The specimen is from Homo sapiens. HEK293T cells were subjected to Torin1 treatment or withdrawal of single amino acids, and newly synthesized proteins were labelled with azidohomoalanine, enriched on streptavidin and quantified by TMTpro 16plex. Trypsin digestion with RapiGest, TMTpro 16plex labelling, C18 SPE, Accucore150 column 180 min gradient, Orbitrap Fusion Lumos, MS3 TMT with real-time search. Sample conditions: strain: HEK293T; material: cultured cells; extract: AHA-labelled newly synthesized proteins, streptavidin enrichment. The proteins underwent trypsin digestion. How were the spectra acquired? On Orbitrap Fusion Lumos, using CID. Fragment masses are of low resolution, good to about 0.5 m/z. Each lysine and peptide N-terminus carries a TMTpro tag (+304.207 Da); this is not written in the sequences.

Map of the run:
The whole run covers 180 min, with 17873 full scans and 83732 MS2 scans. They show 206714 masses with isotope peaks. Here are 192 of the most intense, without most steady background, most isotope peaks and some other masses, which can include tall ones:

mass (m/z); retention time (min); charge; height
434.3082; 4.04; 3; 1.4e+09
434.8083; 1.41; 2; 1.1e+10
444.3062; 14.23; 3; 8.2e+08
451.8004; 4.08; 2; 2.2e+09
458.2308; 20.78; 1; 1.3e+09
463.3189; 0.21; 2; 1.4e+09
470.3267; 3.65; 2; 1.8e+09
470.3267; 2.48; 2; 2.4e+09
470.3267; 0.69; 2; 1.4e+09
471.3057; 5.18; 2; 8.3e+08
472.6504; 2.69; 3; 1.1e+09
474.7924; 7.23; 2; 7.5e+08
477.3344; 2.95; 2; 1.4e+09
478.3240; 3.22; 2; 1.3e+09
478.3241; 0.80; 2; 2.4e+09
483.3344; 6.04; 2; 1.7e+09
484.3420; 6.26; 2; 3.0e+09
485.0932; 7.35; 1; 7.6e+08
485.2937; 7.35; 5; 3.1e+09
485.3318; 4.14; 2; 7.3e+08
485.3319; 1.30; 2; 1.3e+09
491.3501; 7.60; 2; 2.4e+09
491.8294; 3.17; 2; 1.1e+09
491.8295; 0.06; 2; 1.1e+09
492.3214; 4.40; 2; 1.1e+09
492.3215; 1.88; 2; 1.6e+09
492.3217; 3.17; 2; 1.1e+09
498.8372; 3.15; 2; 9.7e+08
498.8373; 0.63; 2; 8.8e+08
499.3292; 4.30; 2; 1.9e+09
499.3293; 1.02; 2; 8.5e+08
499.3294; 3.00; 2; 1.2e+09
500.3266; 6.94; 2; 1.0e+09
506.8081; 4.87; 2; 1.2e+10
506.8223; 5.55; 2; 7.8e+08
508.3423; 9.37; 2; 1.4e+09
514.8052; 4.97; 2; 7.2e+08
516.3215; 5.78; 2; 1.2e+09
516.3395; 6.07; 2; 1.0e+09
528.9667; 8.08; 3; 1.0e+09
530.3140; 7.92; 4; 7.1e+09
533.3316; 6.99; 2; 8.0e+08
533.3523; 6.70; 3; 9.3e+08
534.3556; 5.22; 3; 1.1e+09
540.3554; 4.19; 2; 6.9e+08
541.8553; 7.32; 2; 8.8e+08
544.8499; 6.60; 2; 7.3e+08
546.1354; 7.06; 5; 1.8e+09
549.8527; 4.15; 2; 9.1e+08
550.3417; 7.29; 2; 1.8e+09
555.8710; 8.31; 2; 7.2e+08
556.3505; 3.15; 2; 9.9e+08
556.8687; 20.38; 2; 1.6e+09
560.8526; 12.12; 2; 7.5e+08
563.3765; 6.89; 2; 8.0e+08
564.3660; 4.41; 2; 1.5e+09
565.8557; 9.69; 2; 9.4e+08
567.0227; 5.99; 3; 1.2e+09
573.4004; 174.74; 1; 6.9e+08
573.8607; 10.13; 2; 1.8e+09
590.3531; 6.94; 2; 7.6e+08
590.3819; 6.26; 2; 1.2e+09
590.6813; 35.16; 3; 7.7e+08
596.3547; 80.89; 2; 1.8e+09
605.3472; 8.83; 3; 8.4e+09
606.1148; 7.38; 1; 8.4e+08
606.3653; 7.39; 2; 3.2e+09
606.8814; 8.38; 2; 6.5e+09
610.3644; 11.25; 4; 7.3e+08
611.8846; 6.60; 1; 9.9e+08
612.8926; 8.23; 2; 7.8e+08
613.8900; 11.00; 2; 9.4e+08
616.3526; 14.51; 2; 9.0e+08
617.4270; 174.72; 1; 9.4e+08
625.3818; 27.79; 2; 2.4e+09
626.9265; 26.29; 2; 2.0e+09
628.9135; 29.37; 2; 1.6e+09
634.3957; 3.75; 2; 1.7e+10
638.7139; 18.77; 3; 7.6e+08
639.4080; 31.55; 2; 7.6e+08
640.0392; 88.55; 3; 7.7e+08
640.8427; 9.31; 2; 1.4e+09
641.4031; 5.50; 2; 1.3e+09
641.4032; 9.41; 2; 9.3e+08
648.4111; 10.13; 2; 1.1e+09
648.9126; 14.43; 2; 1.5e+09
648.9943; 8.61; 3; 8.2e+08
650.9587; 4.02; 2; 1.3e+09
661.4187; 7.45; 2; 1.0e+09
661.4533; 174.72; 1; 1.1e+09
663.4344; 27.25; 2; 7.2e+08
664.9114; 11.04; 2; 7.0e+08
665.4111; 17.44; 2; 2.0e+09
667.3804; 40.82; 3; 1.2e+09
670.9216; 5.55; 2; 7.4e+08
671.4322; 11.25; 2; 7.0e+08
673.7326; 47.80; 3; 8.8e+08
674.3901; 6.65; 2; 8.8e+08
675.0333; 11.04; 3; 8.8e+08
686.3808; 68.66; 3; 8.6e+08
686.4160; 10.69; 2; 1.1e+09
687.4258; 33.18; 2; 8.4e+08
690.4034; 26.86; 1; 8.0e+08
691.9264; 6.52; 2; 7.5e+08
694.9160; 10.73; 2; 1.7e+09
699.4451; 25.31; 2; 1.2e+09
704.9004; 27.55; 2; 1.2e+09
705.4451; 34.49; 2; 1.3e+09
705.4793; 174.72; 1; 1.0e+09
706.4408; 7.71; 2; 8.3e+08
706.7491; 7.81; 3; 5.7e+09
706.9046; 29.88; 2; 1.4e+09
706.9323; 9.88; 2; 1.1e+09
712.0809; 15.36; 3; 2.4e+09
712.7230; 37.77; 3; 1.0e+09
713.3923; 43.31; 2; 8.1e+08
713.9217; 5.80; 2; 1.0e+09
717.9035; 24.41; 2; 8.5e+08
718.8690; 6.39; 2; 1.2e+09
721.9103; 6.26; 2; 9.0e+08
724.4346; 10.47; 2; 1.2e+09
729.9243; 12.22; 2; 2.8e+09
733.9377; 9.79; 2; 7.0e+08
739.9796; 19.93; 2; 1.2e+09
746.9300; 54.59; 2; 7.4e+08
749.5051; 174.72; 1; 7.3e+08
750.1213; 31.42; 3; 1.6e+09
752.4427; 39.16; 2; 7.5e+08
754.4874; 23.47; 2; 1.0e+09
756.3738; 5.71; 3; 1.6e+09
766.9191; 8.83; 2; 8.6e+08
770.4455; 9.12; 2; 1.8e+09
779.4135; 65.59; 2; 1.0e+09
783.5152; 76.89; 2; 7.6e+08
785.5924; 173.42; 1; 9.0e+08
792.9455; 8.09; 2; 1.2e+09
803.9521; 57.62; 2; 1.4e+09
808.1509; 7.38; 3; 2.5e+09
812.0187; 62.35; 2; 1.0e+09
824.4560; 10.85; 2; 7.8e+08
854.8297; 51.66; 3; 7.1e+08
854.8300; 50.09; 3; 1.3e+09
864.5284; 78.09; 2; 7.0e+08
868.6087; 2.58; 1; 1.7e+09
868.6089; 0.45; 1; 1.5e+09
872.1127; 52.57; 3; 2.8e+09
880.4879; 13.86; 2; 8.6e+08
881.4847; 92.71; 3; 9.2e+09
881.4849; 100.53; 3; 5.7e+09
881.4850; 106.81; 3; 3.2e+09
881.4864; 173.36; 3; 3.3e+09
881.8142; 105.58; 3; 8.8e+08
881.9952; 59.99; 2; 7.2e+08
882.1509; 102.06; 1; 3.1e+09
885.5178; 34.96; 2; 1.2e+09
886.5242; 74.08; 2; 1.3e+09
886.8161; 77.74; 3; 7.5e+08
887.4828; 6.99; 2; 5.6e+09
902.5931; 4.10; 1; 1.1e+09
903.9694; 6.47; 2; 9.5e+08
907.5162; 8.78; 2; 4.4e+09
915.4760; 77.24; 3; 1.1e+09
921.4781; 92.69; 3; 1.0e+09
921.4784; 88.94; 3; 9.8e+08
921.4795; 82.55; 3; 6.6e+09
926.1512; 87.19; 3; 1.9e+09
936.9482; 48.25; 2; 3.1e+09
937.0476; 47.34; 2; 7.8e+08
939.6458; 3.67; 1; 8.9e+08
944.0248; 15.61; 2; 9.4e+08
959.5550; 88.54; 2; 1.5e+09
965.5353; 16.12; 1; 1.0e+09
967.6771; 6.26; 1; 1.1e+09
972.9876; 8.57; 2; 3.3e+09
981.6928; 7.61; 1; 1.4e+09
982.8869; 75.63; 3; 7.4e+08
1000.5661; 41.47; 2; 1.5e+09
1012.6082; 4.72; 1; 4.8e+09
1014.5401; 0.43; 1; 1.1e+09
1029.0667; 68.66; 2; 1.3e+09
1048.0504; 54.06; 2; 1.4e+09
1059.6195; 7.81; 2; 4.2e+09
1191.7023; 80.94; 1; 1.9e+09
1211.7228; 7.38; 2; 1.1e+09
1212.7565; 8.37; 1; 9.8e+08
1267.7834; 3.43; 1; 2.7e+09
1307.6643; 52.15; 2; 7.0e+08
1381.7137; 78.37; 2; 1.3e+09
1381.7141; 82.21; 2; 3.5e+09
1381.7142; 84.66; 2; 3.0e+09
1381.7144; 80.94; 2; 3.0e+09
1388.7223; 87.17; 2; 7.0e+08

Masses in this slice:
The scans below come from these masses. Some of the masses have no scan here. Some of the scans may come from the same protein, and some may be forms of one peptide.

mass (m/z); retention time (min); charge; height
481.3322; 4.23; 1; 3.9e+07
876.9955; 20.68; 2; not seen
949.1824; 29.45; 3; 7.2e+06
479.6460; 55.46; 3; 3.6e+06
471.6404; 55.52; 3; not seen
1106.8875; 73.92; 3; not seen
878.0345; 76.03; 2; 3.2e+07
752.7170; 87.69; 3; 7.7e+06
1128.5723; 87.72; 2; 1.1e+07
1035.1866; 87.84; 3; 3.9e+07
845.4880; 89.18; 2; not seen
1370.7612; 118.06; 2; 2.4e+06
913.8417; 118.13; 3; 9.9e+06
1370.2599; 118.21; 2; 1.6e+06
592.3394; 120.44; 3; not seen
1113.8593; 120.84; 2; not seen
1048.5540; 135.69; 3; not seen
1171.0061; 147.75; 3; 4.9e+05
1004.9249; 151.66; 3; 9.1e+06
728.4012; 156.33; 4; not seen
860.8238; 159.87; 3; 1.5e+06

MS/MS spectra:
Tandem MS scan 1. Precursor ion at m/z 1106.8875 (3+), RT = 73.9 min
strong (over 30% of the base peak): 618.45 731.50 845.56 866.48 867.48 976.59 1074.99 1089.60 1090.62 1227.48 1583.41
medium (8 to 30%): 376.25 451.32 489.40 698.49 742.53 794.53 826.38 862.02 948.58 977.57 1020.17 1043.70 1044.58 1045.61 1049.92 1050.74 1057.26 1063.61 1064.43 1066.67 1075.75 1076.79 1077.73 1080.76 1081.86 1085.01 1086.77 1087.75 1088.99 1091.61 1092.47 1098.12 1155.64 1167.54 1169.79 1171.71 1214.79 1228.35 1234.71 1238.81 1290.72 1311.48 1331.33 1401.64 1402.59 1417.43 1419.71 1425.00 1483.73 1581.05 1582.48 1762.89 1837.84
Candidate peptides: {"LEWLQQHGGEPAAGPYLSVDPAPPAEER": "90%"}
From: Deoxyhypusine hydroxylase (DOHH, Q9BU89)
Ion assignments: y6 = 698.49; y8 = 866.48; y8 isotope = 867.48; b16²⁺ = 1020.17; y10 = 1080.76; y10 isotope = 1081.86; y11 = 1167.54; b19²⁺ = 1169.79; b20²⁺ = 1227.48; b22²⁺ = 1311.48

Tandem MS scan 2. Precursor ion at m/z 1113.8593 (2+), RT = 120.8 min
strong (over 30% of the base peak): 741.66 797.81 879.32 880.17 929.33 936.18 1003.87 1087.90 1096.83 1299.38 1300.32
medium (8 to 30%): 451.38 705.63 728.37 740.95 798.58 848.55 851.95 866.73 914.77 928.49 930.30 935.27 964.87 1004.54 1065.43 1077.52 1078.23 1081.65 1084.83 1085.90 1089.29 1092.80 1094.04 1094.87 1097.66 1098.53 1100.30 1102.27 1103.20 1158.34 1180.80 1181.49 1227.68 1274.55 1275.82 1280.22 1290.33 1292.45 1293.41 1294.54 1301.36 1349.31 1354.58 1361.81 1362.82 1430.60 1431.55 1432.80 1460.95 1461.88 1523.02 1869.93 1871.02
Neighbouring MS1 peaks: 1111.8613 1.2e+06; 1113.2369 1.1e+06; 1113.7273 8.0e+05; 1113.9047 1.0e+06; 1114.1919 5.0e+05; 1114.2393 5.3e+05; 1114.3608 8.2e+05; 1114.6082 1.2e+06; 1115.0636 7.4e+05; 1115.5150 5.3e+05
Candidate peptides: no confident match

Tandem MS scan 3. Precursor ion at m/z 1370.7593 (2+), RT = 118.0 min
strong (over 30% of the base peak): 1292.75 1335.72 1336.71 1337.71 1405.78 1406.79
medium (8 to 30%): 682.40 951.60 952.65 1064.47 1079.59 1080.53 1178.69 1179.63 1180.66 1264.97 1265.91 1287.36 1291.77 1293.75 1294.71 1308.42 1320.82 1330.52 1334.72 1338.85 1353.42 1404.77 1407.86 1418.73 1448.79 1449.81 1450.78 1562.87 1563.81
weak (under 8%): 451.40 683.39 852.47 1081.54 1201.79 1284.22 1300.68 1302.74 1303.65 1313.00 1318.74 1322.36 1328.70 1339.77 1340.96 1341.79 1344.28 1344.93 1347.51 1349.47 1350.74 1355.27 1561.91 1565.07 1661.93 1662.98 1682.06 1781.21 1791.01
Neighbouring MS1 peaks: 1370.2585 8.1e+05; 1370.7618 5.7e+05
Candidate peptides: {"DFDGLVQVIIPQDESAASVK via the M+1 peak": "85%", "another sequence or form": "15%"}
From: Aspartate--tRNA ligase, mitochondrial (DARS2, Q6PI48)
Ion assignments: y1 = 451.40; b3 = 682.40; b3 isotope = 683.39; b5 = 852.47; b6 = 951.60; b7 = 1079.59; b8 = 1178.69; b9 = 1291.77; y10-NH3 = 1318.74; y10 = 1335.72; b10 = 1404.77; y11 = 1448.79; y12 = 1561.91

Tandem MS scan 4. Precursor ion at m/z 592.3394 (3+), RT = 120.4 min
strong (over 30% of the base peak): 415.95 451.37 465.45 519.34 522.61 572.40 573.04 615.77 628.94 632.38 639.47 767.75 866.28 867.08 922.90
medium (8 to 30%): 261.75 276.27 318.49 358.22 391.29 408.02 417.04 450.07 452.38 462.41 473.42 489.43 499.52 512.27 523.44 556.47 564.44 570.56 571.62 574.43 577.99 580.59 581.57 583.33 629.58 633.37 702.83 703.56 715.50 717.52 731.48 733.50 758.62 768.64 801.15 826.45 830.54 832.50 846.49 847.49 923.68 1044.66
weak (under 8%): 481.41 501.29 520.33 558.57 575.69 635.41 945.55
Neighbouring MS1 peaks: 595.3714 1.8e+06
Candidate peptides: {"AIPMLVDVLQDTR": "99%"}
From: Deoxyhypusine hydroxylase (DOHH, Q9BU89)
Ion assignments: y2 = 276.27; y3 = 391.29; b6²⁺ = 465.45; y8²⁺ = 473.42; b2 = 489.43; y4-H2O = 501.29; y4 = 519.34; y4 isotope = 520.33; a3 = 558.57; b8²⁺ = 572.40; b9²⁺ = 628.94; y5 = 632.38; y5 isotope = 633.37; b4 = 717.52; y6 = 731.48; b12²⁺ = 801.15; b5 = 830.54; y7 = 846.49; y7 isotope = 847.49; y8 = 945.55; b7 = 1044.66

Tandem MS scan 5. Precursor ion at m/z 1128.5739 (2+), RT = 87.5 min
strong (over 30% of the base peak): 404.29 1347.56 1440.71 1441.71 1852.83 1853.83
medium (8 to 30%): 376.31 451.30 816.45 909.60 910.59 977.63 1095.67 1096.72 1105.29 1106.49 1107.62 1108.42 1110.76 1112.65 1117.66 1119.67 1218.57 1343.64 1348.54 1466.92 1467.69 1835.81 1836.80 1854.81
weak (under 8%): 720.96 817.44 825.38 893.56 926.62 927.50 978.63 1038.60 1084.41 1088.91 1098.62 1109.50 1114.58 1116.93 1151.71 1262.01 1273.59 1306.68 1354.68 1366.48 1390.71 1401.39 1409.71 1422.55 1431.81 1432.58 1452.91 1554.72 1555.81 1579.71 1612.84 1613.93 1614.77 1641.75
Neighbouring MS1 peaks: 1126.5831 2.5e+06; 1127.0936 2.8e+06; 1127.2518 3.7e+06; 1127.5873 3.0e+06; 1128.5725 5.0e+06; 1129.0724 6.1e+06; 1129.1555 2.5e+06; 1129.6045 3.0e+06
Candidate peptides: {"VPNSNPPEYEFFWGLR": "90%"}
From: Melanoma-associated antigen D2 (MAGED2, Q9UNF1)
Ion assignments: a1 = 376.31; b1 = 404.29; y11²⁺ = 720.96; b5 = 816.45; b5 isotope = 817.44; y6 = 825.38; y8 = 1117.66; p-H2O²⁺ = 1119.67; y10 = 1343.64; b10 = 1431.81; y11 = 1440.71; y11 isotope = 1441.71; y12 = 1554.72; y12 isotope = 1555.81; y13 = 1641.75; y15-NH3 = 1835.81; y15-NH3 isotope = 1836.80; y15 = 1852.83; y15 isotope = 1853.83

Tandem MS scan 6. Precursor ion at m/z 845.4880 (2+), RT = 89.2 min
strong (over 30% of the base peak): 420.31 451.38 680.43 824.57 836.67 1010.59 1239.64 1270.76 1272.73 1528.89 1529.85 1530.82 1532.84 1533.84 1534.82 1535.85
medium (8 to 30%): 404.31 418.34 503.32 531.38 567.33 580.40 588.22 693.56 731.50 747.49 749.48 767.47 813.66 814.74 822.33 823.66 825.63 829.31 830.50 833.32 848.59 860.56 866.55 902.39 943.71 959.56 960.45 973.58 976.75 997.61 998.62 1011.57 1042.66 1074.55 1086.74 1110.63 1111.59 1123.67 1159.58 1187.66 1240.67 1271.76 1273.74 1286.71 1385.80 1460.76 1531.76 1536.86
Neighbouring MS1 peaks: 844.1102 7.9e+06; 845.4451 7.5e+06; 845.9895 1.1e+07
Candidate peptides: {"DFLSVMLEK": "99%"}
From: Glutathione S-transferase kappa 1 (GSTK1, Q9Y2Q3)
Ion assignments: b1 = 420.31; y1 = 451.38; b2 = 567.33; y2 = 580.40; b3 = 680.43; y3 = 693.56; b4-H2O = 749.48; b4 = 767.47; y4 = 824.57; y4 isotope = 825.63; p-H2O²⁺ = 836.67; b5-H2O = 848.59; b5 = 866.55; b6 = 997.61; b6 isotope = 998.62; y6 = 1010.59; y6 isotope = 1011.57; b7 = 1110.63; b7 isotope = 1111.59; y7 = 1123.67; b8 = 1239.64; b8 isotope = 1240.67; y8 = 1270.76; y8 isotope = 1271.76

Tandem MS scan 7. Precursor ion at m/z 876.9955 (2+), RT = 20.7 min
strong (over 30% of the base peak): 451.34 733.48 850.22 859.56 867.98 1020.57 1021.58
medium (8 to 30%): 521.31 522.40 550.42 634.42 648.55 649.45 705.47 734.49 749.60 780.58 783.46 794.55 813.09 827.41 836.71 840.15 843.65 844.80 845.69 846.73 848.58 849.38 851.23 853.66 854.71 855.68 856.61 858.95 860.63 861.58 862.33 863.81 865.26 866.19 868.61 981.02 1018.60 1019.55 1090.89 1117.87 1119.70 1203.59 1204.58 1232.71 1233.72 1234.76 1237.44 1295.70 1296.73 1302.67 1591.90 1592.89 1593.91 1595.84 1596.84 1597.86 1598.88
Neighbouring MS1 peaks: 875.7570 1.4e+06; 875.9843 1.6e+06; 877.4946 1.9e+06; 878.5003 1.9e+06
Candidate peptides: {"TDLVPEEDVK": "99%"}
From: Zinc-regulated GTPase metalloprotein activator 1A (ZNG1A, Q9BRT8) (or a close relative)
Ion assignments: y1 = 451.34; b2 = 521.31; b2 isotope = 522.40; y2 = 550.42; b3 = 634.42; a4 = 705.47; b4 = 733.48; b4 isotope = 734.49; y4 = 794.55; p-H2O²⁺ = 867.98; y6 = 1020.57; y6 isotope = 1021.58; y7 = 1119.70; b8 = 1203.59; b8 isotope = 1204.58; y8 = 1232.71; y8 isotope = 1233.72; b9 = 1302.67

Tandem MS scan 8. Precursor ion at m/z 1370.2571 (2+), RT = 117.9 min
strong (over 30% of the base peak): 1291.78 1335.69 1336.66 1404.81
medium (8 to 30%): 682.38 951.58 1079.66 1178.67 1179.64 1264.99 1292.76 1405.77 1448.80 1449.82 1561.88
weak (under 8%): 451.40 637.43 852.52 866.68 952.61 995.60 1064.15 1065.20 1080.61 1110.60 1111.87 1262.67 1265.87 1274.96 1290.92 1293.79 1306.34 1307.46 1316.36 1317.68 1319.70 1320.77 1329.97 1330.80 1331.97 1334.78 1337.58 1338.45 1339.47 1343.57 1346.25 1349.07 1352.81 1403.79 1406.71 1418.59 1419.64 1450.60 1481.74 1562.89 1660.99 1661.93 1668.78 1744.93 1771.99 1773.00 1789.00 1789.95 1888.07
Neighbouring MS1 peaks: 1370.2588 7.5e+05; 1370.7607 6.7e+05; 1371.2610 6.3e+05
Candidate peptides: {"DFDGLVQVIIPQDESAASVK": "99%"}
From: Aspartate--tRNA ligase, mitochondrial (DARS2, Q6PI48)
Ion assignments: y1 = 451.40; y3 = 637.43; b3 = 682.38; b5 = 852.52; y6 = 866.68; b6 = 951.58; b6 isotope = 952.61; y7 = 995.60; b7 = 1079.66; b7 isotope = 1080.61; y8 = 1110.60; b8 = 1178.67; b8 isotope = 1179.64; b9 = 1291.78; b9 isotope = 1292.76; y10-H2O = 1317.68; y10 = 1335.69; y10 isotope = 1336.66; b10 = 1404.81; b10 isotope = 1405.77; y11 = 1448.80; y11 isotope = 1449.82; y12 = 1561.88; y12 isotope = 1562.89; y13 = 1660.99; y13 isotope = 1661.93; b13 = 1744.93; y14-NH3 = 1771.99; y14-NH3 isotope = 1773.00; y14 = 1789.00; y14 isotope = 1789.95; y15 = 1888.07

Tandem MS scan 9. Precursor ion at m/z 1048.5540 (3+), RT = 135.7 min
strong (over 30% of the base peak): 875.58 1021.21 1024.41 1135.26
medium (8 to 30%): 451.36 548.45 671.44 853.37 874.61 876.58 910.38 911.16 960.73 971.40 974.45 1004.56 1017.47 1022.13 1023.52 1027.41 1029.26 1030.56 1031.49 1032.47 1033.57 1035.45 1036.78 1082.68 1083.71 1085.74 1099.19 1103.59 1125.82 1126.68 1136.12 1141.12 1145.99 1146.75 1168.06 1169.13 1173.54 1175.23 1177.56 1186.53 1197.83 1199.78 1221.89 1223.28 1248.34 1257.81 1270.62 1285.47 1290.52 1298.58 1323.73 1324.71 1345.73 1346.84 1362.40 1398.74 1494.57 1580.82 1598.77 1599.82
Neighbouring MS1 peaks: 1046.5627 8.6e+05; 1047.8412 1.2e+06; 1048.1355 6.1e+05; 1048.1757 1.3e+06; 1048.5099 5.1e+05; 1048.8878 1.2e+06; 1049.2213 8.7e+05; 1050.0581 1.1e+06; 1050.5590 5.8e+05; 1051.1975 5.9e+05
Candidate peptides: {"DSSSMMQTLLTVTQNVEVPETPK": "90%"}
From: Melanoma-associated antigen D2 (MAGED2, Q9UNF1)
Ion assignments: y1 = 451.36; y2 = 548.45; y5 = 875.58; y5 isotope = 876.58; b15²⁺ = 971.40; y6 = 974.45; b16²⁺ = 1021.21; b17²⁺ or y7-H2O = 1085.74; y7 = 1103.59; b18²⁺ = 1135.26; b20²⁺ = 1248.34; b9 = 1285.47; b10 = 1398.74; b12 = 1598.77; b12 isotope = 1599.82

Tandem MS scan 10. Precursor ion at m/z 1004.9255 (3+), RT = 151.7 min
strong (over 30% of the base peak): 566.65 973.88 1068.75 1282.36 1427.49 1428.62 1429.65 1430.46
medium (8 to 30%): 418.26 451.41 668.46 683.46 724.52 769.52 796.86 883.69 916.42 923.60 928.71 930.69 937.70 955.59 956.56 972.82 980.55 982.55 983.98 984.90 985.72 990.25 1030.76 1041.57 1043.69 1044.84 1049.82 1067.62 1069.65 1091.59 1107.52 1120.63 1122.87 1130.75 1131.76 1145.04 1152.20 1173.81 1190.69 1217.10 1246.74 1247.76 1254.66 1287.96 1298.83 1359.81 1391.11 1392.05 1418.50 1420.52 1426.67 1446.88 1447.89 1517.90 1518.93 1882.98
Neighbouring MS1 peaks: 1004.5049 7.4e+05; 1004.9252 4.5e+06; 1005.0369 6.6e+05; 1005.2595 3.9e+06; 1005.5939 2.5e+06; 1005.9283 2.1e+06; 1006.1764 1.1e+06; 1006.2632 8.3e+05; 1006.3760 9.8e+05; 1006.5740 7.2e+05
Candidate peptides: {"LYSTWIGGSILASLDTFKK": "99%"}
From: Alpha-centractin (ACTR1A, P61163) (or a close relative)
Ion assignments: b1 = 418.26; y1 = 451.41; y4²⁺ = 566.65; b3 = 668.46; b4 = 769.52; y2 = 883.69; y11²⁺ = 916.42; b5 = 955.59; b5 isotope = 956.56; y3 = 1030.76; b6 = 1068.75; b6 isotope = 1069.65; y15²⁺ = 1122.87; y4 = 1131.76; y17²⁺ = 1217.10; y5 = 1246.74; y5 isotope = 1247.76; y6 = 1359.81; y7 = 1446.88; y7 isotope = 1447.89; y8 = 1517.90; y8 isotope = 1518.93

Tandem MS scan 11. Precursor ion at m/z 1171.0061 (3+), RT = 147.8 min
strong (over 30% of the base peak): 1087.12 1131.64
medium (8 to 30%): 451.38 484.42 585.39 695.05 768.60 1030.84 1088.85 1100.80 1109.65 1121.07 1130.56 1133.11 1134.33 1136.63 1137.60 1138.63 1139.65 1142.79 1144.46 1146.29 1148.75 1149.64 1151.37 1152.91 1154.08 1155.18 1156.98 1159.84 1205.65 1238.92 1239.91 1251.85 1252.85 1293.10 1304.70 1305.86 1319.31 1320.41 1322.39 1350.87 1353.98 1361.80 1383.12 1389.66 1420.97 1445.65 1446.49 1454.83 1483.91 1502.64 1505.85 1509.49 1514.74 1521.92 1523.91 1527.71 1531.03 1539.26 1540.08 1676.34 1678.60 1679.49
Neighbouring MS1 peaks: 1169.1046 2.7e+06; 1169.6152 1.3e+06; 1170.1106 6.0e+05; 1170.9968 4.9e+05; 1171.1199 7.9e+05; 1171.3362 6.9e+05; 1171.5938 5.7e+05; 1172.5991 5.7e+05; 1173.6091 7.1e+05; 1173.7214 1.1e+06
Candidate peptides: {"EPPQLVLGLHFLGPNAGEVTQGFALGIK": "90%"}
From: Thioredoxin reductase 2, mitochondrial (TXNRD2, Q9NNW7)
Ion assignments: y1 = 451.38; b10²⁺ = 695.05; b11²⁺ = 768.60; b18²⁺ = 1087.12; y19²⁺ = 1130.56; y8 or b19²⁺ = 1137.60; b8 = 1138.63; b8 isotope = 1139.65; y9 = 1238.92; y9 isotope = 1239.91; b9 or b21²⁺ = 1251.85; b23²⁺ = 1353.98; b24²⁺ = 1389.66; y12-H2O = 1505.85; b27-H2O²⁺ = 1521.92; y12 = 1523.91

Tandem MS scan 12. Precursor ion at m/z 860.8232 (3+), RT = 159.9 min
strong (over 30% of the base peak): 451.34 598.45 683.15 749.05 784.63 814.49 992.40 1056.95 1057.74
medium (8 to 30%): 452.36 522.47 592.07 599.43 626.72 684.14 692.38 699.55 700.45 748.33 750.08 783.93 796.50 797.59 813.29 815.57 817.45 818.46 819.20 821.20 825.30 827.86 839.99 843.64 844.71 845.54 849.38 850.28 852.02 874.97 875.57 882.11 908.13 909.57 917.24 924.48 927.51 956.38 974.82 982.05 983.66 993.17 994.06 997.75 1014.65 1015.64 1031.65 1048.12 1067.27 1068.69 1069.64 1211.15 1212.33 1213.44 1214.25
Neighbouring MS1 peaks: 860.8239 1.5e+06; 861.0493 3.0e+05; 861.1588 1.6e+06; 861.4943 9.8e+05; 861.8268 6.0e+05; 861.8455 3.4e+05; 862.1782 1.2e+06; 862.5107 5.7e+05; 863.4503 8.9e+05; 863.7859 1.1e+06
Compared with scan 10, this peptide measures about 432.31 Da lighter. Recurring here: scan 10's b6 and y1. Moved by the same mass: that scan's y3 to 598.45 (y2 here), y4 to 699.55 (y3 here), y5 to 814.49 (y4 here), y6 to 927.51 (y5 here), y7 to 1014.65 (y6 here).
Candidate peptides: {"LYSTWIGGSILASLDTFK": "99%"}
From: Alpha-centractin (ACTR1A, P61163) (or a close relative)
Ion assignments: y1 = 451.34; y1 isotope = 452.36; y2 = 598.45; y2 isotope = 599.43; b10-H2O²⁺ = 683.15; y3 = 699.55; y3 isotope = 700.45; b12²⁺ = 783.93; y4-H2O = 796.50; y4-H2O isotope = 797.59; y4 = 814.49; y4 isotope = 815.57; y5-H2O = 909.57; y5 = 927.51; b16²⁺ = 992.40; y6 = 1014.65; b17-H2O²⁺ = 1056.95; b6 = 1068.69; b6 isotope = 1069.64

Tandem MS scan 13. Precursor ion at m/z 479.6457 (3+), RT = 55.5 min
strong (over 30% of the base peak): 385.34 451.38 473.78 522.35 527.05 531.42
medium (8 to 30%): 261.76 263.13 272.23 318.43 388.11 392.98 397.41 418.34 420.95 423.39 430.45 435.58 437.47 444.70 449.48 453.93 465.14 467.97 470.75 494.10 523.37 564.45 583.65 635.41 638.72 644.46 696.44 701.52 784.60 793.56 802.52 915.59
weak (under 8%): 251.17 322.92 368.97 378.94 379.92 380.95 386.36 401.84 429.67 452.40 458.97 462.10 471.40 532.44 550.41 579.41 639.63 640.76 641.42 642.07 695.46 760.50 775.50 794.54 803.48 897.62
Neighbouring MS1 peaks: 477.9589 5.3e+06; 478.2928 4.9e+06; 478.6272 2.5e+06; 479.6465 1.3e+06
Candidate peptides: {"LLLGTLHLPR": "99%"}
From: Negative elongation factor A (NELFA, Q9H3P2)
Ion assignments: y4²⁺ = 261.76; y2 = 272.23; y5²⁺ = 318.43; y6²⁺ = 368.97; y3 = 385.34; y3 isotope = 386.36; b5-H2O²⁺ = 392.98; y7²⁺ = 397.41; b5²⁺ = 401.84; b1 = 418.34; b6-H2O²⁺ = 449.48; y8²⁺ = 453.93; p-H2O³⁺ = 473.78; y4 = 522.35; y4 isotope = 523.37; b7²⁺ = 527.05; b2 = 531.42; b2 isotope = 532.44; b8²⁺ = 583.65; y5 = 635.41; b3 = 644.46; b4 = 701.52; y7-H2O = 775.50; b5-H2O = 784.60; y7 = 793.56; y7 isotope = 794.54; b5 = 802.52; b5 isotope = 803.48; b6-H2O = 897.62; b6 = 915.59

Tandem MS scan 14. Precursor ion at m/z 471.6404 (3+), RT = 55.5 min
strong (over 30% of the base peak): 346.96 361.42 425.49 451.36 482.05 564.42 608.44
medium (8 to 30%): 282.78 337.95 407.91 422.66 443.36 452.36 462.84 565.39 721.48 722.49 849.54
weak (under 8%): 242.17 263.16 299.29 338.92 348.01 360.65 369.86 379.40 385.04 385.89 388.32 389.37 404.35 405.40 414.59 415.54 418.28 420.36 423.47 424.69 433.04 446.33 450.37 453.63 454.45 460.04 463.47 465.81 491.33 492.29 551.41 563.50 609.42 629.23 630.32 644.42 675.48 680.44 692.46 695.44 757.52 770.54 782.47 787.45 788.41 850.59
Candidate peptides: {"VFGIQLK": "98%"}
From: Melanoma-associated antigen D2 (MAGED2, Q9UNF1)
Ion assignments: y2²⁺ = 282.78; y3²⁺ = 346.96; b4²⁺ = 361.42; b1 = 404.35; b5²⁺ = 425.49; y1 = 451.36; y1 isotope = 452.36; b6²⁺ = 482.05; b2 = 551.41; y2 = 564.42; y2 isotope = 565.39; b3 = 608.44; b3 isotope = 609.42; y3-NH3 = 675.48; y3 = 692.46; b4 = 721.48; b4 isotope = 722.49; b5 = 849.54; b5 isotope = 850.59

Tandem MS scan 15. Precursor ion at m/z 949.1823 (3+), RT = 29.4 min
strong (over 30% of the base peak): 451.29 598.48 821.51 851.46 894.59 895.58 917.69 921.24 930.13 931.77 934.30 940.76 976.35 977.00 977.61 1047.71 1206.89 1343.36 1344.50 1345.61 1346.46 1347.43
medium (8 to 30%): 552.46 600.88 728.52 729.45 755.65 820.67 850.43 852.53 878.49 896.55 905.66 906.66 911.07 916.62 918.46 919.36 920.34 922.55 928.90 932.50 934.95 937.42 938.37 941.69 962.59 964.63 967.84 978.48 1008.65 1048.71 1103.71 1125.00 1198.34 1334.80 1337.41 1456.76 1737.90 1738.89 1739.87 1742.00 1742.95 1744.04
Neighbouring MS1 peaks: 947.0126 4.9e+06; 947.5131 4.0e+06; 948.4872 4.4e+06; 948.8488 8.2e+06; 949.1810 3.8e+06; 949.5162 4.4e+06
Candidate peptides: {"EASRPPEEPSAPSPTLPAQ[Deamidated]FK": "85%", "another sequence or form": "15%"}
From: Negative elongation factor A (NELFA, Q9H3P2)
Ion assignments: y1 = 451.29; y2 = 598.48; b8²⁺ = 600.88; b11²⁺ = 728.52; b13²⁺ = 820.67; y5-NH3 = 878.49; b16²⁺ = 976.35; y6 = 1008.65; b19²⁺ = 1125.00; b20²⁺ = 1198.34; y8 or y20²⁺ = 1206.89

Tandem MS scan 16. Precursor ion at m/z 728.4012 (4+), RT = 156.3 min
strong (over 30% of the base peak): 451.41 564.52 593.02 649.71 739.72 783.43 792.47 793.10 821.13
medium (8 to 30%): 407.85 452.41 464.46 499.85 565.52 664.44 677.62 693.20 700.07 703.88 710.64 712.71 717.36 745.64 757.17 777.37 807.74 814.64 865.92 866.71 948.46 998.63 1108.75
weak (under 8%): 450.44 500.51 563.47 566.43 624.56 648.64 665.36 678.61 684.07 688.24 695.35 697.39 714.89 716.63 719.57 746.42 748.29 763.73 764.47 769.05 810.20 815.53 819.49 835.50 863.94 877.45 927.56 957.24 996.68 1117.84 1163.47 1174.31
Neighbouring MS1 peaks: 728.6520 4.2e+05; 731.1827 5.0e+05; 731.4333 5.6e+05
Candidate peptides: {"GLGGPGAIAWISQAFDDDSALLK": "99%"}
From: Deoxyhypusine hydroxylase (DOHH, Q9BU89)
Ion assignments: b7²⁺ = 407.85; y1 = 451.41; y1 isotope = 452.41; b8²⁺ = 464.46; b9²⁺ = 499.85; y2 = 564.52; y2 isotope = 565.52; b10²⁺ = 593.02; b11²⁺ = 649.71; y9²⁺ = 664.44; y3 = 677.62; b12-H2O²⁺ = 684.07; b12²⁺ = 693.20; y10²⁺ = 700.07; b13²⁺ = 757.17; b14²⁺ = 792.47; y12²⁺ = 807.74; b7 = 814.64; b7 isotope = 815.53; b15²⁺ = 865.92; b8 = 927.56; y14²⁺ = 957.24; b9 = 998.63; b20-H2O²⁺ = 1108.75; b20²⁺ = 1117.84; b21²⁺ = 1174.31

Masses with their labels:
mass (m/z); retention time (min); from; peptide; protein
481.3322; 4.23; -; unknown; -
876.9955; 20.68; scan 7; TDLVPEEDVK; ZNG1A (or a close relative)
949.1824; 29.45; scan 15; EASRPPEEPSAPSPTLPAQ[Deamidated]FK; NELFA
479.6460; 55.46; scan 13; LLLGTLHLPR; NELFA
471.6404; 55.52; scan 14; VFGIQLK; MAGED2
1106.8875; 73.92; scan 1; LEWLQQHGGEPAAGPYLSVDPAPPAEER; DOHH
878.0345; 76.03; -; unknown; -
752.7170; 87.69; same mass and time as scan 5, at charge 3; VPNSNPPEYEFFWGLR; MAGED2
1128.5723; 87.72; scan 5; VPNSNPPEYEFFWGLR; MAGED2
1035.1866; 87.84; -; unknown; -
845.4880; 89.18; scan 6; DFLSVMLEK; GSTK1
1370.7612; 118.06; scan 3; DFDGLVQVIIPQDESAASVK via the M+1 peak; DARS2
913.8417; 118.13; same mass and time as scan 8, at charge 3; DFDGLVQVIIPQDESAASVK; DARS2
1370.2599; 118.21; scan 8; DFDGLVQVIIPQDESAASVK; DARS2
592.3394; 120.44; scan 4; AIPMLVDVLQDTR; DOHH
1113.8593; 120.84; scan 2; unknown; -
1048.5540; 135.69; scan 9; DSSSMMQTLLTVTQNVEVPETPK; MAGED2
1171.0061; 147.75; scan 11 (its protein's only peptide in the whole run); EPPQLVLGLHFLGPNAGEVTQGFALGIK; TXNRD2 (rests on one peptide)
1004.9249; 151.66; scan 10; LYSTWIGGSILASLDTFKK; ACTR1A (or a close relative)
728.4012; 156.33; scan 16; GLGGPGAIAWISQAFDDDSALLK; DOHH
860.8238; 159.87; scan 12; LYSTWIGGSILASLDTFK; ACTR1A (or a close relative)

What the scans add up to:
- Scans 1, 4 and 16: 3 peptides of Deoxyhypusine hydroxylase (DOHH, Q9BU89). These scans cover residues 33-55, 70-82 and 129-156 of its 302 residues.
- Scans 5, 9 and 14: 3 peptides of Melanoma-associated antigen D2 (MAGED2, Q9UNF1). These scans cover residues 22-44, 331-337 and 431-446 of its 606 residues.
- Scans 10 and 12: 2 peptides of Alpha-centractin (ACTR1A, P61163). These scans cover residues 337-355 of its 376 residues. Each could also come from a close relative.
- Scans 13 and 15: 2 peptides of Negative elongation factor A (NELFA, Q9H3P2). These scans cover residues 56-65 and 351-371 of its 528 residues.